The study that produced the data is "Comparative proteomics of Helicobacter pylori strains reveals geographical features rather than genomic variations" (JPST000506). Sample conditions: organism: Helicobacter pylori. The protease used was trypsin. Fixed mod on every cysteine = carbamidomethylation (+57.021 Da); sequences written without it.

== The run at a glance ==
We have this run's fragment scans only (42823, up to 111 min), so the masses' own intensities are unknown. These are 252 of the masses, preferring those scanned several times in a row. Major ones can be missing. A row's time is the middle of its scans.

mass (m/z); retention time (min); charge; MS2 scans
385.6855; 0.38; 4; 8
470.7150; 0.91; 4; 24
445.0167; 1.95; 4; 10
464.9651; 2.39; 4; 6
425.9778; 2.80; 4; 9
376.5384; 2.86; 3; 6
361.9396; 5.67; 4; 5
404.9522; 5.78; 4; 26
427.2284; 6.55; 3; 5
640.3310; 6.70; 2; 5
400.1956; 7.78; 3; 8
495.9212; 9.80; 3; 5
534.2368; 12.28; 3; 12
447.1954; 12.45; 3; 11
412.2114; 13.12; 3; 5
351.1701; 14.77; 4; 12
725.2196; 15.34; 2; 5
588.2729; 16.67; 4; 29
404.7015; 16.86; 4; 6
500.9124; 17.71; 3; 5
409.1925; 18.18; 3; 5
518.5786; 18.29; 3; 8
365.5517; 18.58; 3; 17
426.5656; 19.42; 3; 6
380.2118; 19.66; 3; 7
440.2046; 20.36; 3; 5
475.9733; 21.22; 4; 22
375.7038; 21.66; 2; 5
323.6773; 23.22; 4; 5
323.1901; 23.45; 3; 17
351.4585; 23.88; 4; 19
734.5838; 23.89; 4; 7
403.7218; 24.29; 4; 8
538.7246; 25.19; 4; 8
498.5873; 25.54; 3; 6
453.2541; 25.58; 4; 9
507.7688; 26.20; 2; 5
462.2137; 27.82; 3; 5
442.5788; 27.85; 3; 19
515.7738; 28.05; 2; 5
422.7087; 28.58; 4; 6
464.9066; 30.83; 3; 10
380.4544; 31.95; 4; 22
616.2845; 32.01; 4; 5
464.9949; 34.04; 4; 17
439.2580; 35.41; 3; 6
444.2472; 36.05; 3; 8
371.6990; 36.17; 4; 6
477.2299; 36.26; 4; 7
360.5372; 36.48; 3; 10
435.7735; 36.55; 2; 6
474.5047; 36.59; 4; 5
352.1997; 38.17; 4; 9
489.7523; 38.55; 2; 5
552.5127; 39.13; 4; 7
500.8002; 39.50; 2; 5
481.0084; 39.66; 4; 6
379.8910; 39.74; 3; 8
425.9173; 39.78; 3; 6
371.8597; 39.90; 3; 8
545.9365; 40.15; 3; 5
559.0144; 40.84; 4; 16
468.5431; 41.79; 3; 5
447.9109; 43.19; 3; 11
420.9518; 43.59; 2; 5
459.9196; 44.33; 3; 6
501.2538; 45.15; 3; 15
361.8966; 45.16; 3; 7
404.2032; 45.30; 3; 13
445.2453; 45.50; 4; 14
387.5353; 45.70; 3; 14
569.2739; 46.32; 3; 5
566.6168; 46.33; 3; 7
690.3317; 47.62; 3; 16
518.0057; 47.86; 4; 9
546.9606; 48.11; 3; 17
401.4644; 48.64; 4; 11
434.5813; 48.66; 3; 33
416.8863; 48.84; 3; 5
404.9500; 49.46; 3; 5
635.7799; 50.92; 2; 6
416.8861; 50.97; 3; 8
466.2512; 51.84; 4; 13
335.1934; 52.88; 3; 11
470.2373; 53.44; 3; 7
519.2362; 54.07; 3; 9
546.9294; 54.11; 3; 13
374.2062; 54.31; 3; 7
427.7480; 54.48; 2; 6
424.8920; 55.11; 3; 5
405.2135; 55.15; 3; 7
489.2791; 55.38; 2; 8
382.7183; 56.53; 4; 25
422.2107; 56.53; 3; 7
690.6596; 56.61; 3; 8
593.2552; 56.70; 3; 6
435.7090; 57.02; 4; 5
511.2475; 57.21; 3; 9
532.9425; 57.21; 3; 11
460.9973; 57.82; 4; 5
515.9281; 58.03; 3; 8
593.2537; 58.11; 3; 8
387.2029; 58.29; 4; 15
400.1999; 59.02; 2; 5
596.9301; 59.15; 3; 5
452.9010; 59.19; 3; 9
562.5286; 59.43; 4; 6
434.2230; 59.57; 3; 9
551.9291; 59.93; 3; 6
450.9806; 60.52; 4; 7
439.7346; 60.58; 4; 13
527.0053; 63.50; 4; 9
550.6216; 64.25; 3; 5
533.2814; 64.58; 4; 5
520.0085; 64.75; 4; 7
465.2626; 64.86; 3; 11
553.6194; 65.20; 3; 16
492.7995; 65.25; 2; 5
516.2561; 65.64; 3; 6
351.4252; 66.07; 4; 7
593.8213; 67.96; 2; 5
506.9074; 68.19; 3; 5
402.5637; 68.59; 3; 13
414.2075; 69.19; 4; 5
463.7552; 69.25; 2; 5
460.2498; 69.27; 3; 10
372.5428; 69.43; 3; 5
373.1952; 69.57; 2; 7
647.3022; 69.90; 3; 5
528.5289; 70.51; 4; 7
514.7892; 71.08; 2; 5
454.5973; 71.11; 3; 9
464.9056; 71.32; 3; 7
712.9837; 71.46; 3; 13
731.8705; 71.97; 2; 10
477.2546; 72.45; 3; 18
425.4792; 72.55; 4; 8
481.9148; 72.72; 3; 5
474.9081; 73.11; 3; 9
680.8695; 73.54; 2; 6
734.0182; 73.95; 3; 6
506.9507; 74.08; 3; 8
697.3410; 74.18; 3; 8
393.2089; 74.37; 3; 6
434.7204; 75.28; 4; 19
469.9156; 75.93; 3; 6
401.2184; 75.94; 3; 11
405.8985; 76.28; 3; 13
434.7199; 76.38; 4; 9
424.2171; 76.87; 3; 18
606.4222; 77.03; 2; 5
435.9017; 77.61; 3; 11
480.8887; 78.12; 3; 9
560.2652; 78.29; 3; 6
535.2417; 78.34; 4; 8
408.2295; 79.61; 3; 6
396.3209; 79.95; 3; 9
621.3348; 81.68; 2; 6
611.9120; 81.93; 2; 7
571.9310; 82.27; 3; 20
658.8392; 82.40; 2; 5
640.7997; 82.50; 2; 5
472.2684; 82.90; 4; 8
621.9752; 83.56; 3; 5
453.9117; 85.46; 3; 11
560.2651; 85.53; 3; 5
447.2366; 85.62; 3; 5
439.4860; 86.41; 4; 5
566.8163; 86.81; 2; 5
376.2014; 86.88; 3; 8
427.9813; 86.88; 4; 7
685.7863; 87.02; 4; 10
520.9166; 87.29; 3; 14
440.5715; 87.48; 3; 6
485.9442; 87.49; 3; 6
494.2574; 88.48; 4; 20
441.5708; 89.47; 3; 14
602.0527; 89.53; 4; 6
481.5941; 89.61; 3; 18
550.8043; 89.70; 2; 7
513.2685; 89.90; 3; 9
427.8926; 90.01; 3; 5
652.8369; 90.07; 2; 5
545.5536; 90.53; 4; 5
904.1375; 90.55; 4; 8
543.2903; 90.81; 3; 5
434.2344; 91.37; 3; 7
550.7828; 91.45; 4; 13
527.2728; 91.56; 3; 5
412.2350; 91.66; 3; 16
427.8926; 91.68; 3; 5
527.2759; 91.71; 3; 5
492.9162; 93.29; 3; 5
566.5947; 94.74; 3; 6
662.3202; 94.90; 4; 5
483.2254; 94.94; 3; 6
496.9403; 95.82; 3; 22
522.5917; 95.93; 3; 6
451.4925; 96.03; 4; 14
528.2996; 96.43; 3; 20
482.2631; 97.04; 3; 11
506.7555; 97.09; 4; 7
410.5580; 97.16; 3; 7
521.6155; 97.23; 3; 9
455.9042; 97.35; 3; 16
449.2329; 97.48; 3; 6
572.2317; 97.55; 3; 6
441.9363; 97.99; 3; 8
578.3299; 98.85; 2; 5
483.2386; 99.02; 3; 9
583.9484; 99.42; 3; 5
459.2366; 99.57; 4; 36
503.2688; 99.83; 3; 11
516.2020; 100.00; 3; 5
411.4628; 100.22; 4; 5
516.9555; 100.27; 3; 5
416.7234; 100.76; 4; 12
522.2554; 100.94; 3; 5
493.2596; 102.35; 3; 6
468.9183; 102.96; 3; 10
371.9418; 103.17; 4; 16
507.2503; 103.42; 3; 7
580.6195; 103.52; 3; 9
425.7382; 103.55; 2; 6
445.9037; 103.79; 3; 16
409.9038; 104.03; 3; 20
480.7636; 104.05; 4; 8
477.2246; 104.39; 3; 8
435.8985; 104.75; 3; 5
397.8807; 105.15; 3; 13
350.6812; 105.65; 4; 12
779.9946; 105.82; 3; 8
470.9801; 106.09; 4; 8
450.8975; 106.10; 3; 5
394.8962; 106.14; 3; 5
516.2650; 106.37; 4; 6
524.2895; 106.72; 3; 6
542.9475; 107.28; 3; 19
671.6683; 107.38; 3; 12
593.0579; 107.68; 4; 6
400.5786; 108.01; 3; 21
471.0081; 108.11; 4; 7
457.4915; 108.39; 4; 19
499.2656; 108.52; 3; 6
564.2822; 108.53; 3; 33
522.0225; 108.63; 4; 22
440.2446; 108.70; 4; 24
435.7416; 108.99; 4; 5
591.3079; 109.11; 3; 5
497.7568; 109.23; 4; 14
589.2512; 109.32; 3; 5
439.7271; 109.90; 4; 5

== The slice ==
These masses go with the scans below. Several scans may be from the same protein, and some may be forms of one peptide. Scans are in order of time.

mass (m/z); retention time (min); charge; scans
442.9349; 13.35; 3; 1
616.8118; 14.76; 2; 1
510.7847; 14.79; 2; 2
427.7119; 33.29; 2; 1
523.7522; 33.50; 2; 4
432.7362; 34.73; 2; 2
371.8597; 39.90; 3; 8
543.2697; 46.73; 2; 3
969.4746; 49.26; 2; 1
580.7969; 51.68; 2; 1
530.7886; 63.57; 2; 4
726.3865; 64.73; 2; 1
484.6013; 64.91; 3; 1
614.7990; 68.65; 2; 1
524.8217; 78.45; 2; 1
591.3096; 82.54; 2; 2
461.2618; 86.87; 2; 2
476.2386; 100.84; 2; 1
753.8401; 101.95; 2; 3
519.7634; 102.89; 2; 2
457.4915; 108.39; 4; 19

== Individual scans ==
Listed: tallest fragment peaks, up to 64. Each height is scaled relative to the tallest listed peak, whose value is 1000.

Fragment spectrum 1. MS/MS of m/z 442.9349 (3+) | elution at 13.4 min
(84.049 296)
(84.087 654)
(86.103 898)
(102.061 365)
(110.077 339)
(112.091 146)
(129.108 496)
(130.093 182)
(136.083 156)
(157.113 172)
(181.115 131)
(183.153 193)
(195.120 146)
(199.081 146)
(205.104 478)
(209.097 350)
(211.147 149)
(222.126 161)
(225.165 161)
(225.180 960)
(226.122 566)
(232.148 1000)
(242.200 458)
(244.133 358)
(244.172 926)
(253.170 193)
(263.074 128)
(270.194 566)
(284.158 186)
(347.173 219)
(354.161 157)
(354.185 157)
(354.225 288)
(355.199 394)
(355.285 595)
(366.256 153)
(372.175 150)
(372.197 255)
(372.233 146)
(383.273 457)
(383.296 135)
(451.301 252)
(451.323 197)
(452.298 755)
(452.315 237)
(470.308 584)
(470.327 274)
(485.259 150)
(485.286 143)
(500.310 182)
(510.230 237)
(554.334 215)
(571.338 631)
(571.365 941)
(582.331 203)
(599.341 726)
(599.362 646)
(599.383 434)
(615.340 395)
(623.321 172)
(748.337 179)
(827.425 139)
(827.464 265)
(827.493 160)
Proposed sequence: RIISEIDKQPK - secure
From: Putative peptidyl-prolyl cis-trans isomerase HP_0175 (HP_0175, P56112) (or a close relative)
Fragment annotation:
mz,ion
452.298,b4-H2O+
599.341,b5+
355.285,a3+
470.308,b4+
270.194,b2+
242.200,a2+
383.273,b3+
615.340,y5+
355.199,y3-NH3+
827.464,b7+
582.331,b5-NH3+
253.170,b2-NH3+
500.310,y4+
366.256,b3-NH3+

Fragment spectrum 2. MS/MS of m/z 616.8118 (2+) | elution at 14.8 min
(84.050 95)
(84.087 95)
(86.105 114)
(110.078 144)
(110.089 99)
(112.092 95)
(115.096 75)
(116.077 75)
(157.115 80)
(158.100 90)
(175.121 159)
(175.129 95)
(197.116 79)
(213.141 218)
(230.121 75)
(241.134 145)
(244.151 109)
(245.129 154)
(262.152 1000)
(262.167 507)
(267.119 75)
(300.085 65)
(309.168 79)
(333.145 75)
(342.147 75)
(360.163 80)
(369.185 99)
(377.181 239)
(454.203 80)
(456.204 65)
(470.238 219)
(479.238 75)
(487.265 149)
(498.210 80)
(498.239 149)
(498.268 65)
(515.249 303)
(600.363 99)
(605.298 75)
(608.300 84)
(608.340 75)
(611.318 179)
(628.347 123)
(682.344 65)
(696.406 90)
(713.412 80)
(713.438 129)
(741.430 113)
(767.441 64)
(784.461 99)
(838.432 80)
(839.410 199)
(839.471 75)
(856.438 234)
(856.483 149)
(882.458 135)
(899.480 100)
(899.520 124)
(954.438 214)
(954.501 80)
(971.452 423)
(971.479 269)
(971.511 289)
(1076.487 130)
Proposed sequence: RTQELLDDSR - secure
From: Probable L-asparaginase (EGW01_08365, A0A3N5D6N2)
Fragment annotation:
mz,ion
262.152,y2+
515.249,b4+
971.479,b8+
377.181,y3+
856.438,b7+
954.438,b8-NH3+
839.410,b7-NH3+
611.318,b5-NH3+
175.121,y1+
245.129,y2-NH3+
487.265,a4+
498.239,b4-NH3+
241.134,b2-NH3+
713.438,a6+
628.347,b5+
741.430,b6+
369.185,b3-NH3+
608.300,precursor-NH3++
838.432,b7-H2O+
479.238,y8-H2O++
605.298,y5+

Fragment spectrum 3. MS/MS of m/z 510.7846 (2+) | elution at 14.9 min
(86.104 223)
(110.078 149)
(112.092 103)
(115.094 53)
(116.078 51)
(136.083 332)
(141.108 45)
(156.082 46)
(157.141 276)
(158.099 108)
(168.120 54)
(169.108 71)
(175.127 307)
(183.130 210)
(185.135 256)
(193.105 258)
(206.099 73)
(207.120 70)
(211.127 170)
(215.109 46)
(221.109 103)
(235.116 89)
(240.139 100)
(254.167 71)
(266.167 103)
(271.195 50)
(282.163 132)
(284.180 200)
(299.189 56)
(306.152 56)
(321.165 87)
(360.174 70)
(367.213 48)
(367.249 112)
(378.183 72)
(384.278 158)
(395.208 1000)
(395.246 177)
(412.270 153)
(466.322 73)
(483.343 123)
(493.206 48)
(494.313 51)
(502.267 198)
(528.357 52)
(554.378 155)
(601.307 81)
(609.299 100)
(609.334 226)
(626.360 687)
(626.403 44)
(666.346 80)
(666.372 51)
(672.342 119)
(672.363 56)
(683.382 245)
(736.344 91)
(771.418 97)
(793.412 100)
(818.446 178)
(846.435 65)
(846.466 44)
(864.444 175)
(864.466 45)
Proposed sequence: RAAIVDGYR - secure
From: Lipoprotein (DD776_04525, A0A2A6Z654)
Fragment annotation:
mz,ion
395.208,y3+
626.360,b6+
683.382,b7+
609.334,b6-NH3+
502.267,precursor-NH3++
818.446,a8+
395.246,b4-NH3+
412.270,b4+
609.299,y5+
793.412,y7+
666.346,b7-NH3+
378.183,y3-NH3+
846.435,b8+
494.313,b5-NH3+
493.206,y4-NH3+
864.466,y8+

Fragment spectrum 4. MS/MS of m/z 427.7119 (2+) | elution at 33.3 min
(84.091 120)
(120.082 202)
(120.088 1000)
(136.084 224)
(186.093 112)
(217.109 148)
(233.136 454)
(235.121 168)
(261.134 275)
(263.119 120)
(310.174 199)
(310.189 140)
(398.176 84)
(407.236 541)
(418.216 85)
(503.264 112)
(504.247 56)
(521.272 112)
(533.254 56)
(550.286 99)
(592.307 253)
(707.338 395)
Proposed sequence: FDANPYK - secure
From: MCE family protein (F7218_03135, A0A7K1P076)
Fragment annotation:
mz,ion
407.236,y3+
707.338,y6+
261.134,y4++
592.307,y5+
120.082,F immonium
310.174,y2+
503.264,y4-H2O+
521.272,y4+
504.247,y4-NH3+

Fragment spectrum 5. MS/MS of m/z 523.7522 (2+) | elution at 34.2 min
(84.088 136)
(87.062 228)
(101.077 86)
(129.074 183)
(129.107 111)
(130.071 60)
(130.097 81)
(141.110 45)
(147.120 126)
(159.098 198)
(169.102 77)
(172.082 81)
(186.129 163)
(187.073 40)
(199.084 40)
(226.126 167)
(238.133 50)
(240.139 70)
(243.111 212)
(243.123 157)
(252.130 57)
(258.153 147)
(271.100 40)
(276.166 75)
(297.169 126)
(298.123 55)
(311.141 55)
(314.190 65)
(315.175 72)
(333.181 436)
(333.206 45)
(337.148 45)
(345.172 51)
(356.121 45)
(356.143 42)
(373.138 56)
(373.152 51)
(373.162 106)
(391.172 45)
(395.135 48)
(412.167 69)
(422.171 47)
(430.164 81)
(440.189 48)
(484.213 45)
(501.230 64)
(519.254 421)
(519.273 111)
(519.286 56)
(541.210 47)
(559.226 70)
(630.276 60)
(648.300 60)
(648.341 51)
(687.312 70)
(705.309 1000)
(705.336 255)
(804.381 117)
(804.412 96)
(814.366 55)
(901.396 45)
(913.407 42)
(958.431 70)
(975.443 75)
Proposed sequence: AGNVGEWGEK - secure
From: Elongation factor Tu (tuf, P56003)
Fragment annotation:
mz,ion
705.309,y6+
333.181,y3+
519.254,y4+
243.111,b3+
804.381,y7+
975.443,y9+
687.312,y6-H2O+
958.431,y9-NH3+
648.300,y5+
630.276,y5-H2O+
373.152,int. GEW
901.396,y8-NH3+

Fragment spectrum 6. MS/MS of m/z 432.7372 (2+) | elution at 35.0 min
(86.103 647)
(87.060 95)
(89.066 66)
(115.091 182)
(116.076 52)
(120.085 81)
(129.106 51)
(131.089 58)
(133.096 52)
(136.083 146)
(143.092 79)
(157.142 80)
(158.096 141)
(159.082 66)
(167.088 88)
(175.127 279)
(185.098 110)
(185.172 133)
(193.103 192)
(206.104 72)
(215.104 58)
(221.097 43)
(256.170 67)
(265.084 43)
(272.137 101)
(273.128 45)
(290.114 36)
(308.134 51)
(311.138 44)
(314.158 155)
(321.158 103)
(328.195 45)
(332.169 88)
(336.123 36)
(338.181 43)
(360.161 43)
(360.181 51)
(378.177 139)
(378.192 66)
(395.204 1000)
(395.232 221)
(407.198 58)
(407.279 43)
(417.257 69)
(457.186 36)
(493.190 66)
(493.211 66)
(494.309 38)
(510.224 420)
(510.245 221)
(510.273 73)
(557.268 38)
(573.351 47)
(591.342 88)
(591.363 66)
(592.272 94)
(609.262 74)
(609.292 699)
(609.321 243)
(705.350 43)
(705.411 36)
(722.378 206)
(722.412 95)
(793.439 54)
Relative to scan 3, this peptide measures about 156.09 Da lighter. Recurring here: scan 3's y3+ and y5+. Shifted by that mass: scan 3's b4+ to 256.170 (b3+ here).
Proposed sequence: AAIVDGYR - secure
From: Lipoprotein (DD776_04525, A0A2A6Z654)
Fragment annotation:
mz,ion
395.204,y3+
609.292,y5+
510.224,y4+
722.378,y6+
378.177,y3-NH3+
321.158,y2-NH3+
592.272,y5-NH3+
256.170,b3+
493.211,y4-NH3+
338.181,y2+
705.350,y6-NH3+

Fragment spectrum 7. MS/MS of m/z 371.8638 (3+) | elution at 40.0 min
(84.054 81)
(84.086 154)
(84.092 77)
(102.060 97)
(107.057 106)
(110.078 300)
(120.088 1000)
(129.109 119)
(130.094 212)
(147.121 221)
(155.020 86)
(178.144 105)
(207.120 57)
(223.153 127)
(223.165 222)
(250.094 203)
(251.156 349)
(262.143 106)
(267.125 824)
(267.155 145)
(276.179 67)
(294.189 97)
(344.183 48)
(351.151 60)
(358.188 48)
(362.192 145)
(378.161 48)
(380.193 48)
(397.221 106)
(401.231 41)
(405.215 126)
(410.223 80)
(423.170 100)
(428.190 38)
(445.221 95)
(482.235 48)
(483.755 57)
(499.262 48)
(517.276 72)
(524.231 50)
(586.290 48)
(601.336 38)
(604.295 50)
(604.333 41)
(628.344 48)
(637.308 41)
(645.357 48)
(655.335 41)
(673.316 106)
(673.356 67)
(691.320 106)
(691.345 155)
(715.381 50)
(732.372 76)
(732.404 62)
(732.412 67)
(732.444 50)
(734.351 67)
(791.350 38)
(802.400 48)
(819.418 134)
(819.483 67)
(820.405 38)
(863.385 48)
Proposed sequence: FFSSNRLDK - probable
From: Plasminogen-binding protein PgbB (pgbB, O25534)
Fragment annotation:
mz,ion
819.418,y7+
262.143,y2+
410.223,y7++
732.404,y6+
483.755,y8++
715.381,y6-NH3+
358.188,y6-NH3++
628.344,y5-NH3+
645.357,y5+
802.400,y7-NH3+

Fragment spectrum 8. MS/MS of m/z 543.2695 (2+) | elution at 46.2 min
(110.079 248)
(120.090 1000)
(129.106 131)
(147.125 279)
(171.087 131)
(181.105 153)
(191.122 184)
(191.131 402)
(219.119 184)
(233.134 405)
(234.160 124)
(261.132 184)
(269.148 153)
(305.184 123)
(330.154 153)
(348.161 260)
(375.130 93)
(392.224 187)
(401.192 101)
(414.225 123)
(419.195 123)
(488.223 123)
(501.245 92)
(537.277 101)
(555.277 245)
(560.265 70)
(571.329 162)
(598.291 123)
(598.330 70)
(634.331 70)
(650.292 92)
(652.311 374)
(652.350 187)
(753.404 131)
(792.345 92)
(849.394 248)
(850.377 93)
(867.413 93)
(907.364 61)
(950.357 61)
Proposed sequence: MQDLPPCPK - outside chance or AFNTPYSASK - outside chance
The fragments do not clearly separate these candidates.
From: PhnA (phnA, O50577), if the peptide is right
Fragment annotation (top candidate):
mz,ion
488.223,b4+
598.291,y5+
375.130,b3+
501.245,y4+

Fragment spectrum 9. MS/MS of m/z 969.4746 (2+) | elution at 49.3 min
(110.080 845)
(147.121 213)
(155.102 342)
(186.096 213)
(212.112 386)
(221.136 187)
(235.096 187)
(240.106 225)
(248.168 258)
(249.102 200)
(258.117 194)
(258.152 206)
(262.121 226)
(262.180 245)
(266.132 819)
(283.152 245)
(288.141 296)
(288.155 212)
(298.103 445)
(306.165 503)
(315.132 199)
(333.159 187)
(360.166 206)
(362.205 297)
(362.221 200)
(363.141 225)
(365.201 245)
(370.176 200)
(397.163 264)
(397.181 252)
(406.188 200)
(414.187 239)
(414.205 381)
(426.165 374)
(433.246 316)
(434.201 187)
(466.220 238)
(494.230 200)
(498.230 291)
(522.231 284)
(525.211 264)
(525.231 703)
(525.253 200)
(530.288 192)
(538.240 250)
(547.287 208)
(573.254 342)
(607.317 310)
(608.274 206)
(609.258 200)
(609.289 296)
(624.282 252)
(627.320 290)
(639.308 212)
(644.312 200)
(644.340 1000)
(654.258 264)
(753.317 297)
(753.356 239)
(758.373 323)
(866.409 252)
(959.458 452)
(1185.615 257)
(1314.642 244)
Proposed sequence: no peptide assigned

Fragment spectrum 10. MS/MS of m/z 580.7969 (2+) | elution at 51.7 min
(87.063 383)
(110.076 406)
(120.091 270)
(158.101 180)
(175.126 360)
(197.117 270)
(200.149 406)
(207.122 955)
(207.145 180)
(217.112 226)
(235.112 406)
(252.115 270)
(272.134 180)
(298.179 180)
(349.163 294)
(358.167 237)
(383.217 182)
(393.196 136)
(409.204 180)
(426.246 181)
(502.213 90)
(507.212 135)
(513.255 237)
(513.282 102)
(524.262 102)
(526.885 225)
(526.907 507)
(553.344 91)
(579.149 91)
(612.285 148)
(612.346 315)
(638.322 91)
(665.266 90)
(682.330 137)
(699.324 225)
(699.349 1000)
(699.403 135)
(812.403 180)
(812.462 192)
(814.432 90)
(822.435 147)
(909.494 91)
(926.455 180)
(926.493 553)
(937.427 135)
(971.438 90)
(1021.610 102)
Proposed sequence: SFNISVSHNR - probable
From: GTPase Der (der, O25505)
Fragment annotation:
mz,ion
699.349,y6+
926.493,y8+
235.112,b2+
513.255,y4+
272.134,y2-NH3+
682.330,y6-NH3+

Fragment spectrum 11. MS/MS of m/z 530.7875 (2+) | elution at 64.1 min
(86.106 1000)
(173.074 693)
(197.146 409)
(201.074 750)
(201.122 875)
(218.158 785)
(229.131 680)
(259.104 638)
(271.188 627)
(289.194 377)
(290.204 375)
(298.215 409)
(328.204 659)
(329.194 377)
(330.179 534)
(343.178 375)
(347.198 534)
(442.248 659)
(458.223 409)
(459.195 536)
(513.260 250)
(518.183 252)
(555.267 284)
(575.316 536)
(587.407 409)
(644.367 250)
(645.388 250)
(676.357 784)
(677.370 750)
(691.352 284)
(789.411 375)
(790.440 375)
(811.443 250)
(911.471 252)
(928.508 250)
Proposed sequence: not identified

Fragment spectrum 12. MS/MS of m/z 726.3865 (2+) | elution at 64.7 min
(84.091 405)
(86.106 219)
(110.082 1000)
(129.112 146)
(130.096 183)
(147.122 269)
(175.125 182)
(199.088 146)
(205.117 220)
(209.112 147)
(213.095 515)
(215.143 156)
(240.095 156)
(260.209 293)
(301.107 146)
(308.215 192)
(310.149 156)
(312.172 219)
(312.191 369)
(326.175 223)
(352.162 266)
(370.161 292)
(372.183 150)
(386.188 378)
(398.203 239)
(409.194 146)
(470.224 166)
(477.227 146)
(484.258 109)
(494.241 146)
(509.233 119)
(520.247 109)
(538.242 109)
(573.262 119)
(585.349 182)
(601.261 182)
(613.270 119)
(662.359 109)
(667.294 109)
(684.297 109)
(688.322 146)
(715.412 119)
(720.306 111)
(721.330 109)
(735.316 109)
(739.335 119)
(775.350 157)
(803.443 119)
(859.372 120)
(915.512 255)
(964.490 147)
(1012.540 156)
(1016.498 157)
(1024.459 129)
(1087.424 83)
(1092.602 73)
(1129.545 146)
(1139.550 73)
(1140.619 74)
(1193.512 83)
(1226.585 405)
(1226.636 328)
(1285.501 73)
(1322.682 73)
Proposed sequence: KPPLIQSFNDHR - probable
From: S1 RNA-binding domain-containing protein (HG562_05100, A0AAE7P4V0)
Fragment annotation:
mz,ion
1226.636,y10+
1016.498,y8+
775.350,y6+
409.194,y3-H2O+
688.322,y5+
662.359,y11++
1140.619,b10+

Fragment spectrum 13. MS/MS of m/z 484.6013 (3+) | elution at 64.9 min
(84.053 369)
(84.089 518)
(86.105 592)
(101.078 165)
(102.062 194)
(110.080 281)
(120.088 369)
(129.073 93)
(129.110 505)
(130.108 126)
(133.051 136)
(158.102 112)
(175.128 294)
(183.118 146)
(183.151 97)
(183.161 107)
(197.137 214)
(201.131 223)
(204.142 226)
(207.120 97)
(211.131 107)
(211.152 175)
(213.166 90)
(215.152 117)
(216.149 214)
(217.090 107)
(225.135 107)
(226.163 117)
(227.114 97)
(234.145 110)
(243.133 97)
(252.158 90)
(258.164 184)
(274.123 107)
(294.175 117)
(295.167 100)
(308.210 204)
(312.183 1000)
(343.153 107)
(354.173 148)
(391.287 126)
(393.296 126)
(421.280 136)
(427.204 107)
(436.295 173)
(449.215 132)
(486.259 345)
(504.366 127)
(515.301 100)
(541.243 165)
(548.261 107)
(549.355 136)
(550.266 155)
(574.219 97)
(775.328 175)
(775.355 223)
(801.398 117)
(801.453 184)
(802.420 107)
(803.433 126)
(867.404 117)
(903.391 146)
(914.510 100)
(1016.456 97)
Proposed sequence: KPPLIQSFNDHR - secure
From: S1 RNA-binding domain-containing protein (HG562_05100, A0AAE7P4V0)
Fragment annotation:
mz,ion
312.183,y2+
775.355,y6+
436.295,b4+
541.243,y4+
903.391,y7+
427.204,y3+

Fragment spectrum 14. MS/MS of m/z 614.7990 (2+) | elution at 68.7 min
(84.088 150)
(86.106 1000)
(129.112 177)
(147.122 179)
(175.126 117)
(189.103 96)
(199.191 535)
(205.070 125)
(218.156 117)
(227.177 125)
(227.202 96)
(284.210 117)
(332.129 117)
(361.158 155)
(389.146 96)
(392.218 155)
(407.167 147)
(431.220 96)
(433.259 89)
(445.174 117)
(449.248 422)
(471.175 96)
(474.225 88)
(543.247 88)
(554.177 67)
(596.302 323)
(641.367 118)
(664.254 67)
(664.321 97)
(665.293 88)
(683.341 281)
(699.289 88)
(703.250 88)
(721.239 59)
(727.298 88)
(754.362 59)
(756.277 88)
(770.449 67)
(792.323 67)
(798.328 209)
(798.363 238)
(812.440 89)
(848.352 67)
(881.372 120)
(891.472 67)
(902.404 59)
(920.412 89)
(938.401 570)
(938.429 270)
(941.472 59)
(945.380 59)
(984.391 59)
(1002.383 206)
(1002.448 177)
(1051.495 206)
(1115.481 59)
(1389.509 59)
Proposed sequence: IIGM[Oxidation]DSFGSSAK - secure
From: Transketolase (tkt, A0ABD7CB53)
Fragment annotation:
mz,ion
596.302,y6+
683.341,y7+
798.363,y8+
392.218,y4+
227.177,b2+
431.220,y5-H2O+
945.380,y9+
984.391,y10-H2O+
1115.481,y11+

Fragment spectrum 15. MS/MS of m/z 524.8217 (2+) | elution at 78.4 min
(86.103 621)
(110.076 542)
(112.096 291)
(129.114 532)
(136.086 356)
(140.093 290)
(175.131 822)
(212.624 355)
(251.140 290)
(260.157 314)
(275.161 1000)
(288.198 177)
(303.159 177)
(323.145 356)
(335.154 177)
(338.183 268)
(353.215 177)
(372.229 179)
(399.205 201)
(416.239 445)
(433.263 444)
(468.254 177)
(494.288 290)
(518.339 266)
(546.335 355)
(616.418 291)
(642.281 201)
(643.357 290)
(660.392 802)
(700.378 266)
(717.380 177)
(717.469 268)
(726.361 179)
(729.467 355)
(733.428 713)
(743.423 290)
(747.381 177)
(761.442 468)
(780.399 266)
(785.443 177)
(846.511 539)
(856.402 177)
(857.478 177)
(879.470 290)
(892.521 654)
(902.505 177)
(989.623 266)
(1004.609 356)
Proposed sequence: RYLINTLR - secure
From: GTPase Der (der, O25505)
Fragment annotation:
mz,ion
660.392,b5+
892.521,y7+
129.114,a1+
761.442,b6+
416.239,b3-NH3+
433.263,b3+
546.335,b4+
729.467,y6+
643.357,b5-NH3+
743.423,b6-H2O+
372.229,y3-NH3+
288.198,y2+
857.478,b7-NH3+

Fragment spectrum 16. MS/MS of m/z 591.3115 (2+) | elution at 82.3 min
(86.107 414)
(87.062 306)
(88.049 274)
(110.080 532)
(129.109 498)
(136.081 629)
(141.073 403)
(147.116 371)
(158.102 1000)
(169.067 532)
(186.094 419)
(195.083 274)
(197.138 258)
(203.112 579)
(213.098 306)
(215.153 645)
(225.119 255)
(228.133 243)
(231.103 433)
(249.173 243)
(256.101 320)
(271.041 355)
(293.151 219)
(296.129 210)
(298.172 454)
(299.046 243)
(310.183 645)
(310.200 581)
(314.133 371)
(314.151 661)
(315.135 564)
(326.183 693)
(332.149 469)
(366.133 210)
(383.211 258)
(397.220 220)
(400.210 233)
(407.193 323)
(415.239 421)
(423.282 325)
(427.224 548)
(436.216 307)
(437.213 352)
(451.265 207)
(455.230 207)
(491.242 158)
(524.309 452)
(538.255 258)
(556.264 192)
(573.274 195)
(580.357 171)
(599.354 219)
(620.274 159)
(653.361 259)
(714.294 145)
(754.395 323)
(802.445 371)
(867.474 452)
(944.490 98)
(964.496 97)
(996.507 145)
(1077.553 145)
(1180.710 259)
Proposed sequence: NAEITETIYK - probable
From: Lipoprotein (DD776_04525, A0A2A6Z654)
Fragment annotation:
mz,ion
315.135,b3+
524.309,y4+
867.474,y7+
754.395,y6+
653.361,y5+
293.151,y2-NH3+
996.507,y8+

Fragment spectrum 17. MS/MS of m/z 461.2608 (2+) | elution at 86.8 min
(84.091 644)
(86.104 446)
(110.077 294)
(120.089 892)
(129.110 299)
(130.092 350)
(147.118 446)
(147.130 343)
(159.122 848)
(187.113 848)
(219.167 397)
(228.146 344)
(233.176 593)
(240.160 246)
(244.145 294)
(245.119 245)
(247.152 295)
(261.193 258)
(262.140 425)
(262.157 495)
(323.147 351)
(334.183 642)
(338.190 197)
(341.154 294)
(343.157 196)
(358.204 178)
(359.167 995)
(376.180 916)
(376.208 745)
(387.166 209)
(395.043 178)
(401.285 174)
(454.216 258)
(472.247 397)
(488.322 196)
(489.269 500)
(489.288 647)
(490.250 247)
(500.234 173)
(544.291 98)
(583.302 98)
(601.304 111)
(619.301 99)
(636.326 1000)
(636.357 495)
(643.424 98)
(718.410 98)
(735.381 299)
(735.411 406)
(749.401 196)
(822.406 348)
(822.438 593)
Proposed sequence: VSVFLNDK - secure
From: Sugar ABC transporter substrate-binding protein (AA973_06400, A0A1A9H9Q7)
Fragment annotation:
mz,ion
636.326,y5+
376.180,y3+
822.438,y7+
489.269,y4+
262.140,y2+
735.411,y6+
472.247,y4-NH3+
619.301,y5-NH3+

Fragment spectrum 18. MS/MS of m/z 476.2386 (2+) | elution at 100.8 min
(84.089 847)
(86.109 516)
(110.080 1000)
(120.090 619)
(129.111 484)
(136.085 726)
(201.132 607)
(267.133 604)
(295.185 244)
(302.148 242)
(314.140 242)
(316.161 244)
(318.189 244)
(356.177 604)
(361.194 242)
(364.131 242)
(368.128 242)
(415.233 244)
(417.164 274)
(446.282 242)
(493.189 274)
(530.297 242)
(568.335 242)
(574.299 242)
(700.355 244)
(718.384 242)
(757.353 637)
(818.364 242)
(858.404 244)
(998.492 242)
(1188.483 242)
Proposed sequence: unidentified

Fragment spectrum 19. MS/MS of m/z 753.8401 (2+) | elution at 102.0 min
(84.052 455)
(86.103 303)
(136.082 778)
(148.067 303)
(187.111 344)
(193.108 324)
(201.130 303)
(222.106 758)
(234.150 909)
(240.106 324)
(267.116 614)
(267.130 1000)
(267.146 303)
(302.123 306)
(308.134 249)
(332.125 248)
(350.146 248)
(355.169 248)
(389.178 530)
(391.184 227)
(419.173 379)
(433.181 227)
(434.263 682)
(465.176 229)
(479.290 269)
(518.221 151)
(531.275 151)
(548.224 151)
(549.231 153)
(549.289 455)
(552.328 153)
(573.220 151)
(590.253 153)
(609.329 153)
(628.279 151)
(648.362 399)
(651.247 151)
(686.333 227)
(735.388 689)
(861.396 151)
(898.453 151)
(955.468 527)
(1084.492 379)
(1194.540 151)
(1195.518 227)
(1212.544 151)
Proposed sequence: MYQEGYSVDSISK - secure
From: Membrane protein (AA977_07095, A0A1A9HGJ1)
Fragment annotation:
mz,ion
735.388,y7+
434.263,y4+
267.116,a2+
955.468,y9+
549.289,y5+
648.362,y6+
531.275,y5-H2O+
898.453,y8+

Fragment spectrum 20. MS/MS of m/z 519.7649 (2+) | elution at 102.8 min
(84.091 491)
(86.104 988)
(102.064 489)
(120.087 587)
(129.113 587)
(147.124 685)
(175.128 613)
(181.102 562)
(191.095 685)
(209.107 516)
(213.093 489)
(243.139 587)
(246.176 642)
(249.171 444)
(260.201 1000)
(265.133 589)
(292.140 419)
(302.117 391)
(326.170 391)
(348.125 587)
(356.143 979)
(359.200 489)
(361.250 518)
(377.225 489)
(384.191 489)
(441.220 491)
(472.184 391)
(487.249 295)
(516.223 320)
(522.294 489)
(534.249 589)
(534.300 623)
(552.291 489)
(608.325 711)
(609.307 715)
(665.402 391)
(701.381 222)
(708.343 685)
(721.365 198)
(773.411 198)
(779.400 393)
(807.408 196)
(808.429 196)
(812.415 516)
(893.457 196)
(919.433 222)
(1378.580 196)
Proposed sequence: none found

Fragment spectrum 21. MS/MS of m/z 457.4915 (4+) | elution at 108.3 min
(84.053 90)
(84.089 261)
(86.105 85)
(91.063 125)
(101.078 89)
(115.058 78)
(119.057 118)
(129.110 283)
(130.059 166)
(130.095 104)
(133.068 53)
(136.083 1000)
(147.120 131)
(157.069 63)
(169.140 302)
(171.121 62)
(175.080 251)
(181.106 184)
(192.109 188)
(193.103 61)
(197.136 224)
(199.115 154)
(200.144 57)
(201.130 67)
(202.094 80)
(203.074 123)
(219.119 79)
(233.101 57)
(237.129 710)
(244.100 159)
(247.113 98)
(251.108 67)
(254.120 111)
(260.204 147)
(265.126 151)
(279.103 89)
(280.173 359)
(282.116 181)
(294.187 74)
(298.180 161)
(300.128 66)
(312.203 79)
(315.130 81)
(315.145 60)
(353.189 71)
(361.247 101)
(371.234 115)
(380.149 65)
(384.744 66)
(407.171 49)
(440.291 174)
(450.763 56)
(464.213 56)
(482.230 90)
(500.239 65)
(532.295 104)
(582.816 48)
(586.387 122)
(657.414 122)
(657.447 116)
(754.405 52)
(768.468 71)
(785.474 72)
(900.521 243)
Proposed sequence: DSPVTYTYDQAKPTIK - probable
From: a variant or close relative of Putative peptidyl-prolyl cis-trans isomerase HP_0175 (HP_0175, P56112)
Fragment annotation:
mz,ion
900.521,y8+
440.291,y4-H2O+
586.387,y5+
532.295,y9++
361.247,y3+
482.230,b5-H2O+
768.468,y7-NH3+
500.239,b5+
450.763,y8++
582.816,y10++

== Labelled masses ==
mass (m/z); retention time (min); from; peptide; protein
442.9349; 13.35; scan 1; RIISEIDKQPK; HP_0175 (or a close relative)
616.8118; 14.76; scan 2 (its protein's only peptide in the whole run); RTQELLDDSR; Probable L-asparaginase (A0A3N5D6N2) (rests on one peptide)
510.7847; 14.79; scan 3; RAAIVDGYR; Lipoprotein (A0A2A6Z654)
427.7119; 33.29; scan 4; FDANPYK; MCE family protein (A0A7K1P076)
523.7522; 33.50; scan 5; AGNVGEWGEK; tuf
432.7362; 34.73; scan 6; AAIVDGYR; Lipoprotein (A0A2A6Z654)
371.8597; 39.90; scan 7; FFSSNRLDK; pgbB
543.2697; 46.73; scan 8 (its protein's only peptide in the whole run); MQDLPPCPK (only a guess); phnA, if the peptide is right (rests on one peptide)
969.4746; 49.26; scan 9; unknown; -
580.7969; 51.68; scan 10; SFNISVSHNR; der
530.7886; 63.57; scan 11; unknown; -
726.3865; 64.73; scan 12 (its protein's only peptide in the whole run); KPPLIQSFNDHR; S1 RNA-binding domain-containing protein (A0AAE7P4V0) (rests on one peptide)
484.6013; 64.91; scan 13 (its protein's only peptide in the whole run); KPPLIQSFNDHR; S1 RNA-binding domain-containing protein (A0AAE7P4V0) (rests on one peptide)
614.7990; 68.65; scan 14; IIGM[Oxidation]DSFGSSAK; tkt
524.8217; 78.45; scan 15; RYLINTLR; der
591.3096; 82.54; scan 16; NAEITETIYK; Lipoprotein (A0A2A6Z654)
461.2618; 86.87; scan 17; VSVFLNDK; Sugar ABC transporter substrate-binding protein (A0A1A9H9Q7)
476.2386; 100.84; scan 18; unknown; -
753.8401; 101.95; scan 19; MYQEGYSVDSISK; Membrane protein (A0A1A9HGJ1)
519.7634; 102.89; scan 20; unknown; -
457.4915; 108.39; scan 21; DSPVTYTYDQAKPTIK; a variant or close relative of HP_0175

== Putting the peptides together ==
- Scans 1 and 21: 2 peptides of Putative peptidyl-prolyl cis-trans isomerase HP_0175 (HP_0175, P56112) or of its close relatives.
- Scans 3, 6 and 16: 3 peptides of Lipoprotein (DD776_04525, A0A2A6Z654). These scans cover residues 121-129 and 166-175 of its 201 residues.
- Scans 10 and 15: 2 peptides of GTPase Der (der, O25505). These scans cover residues 145-154 and 428-435 of its 458 residues.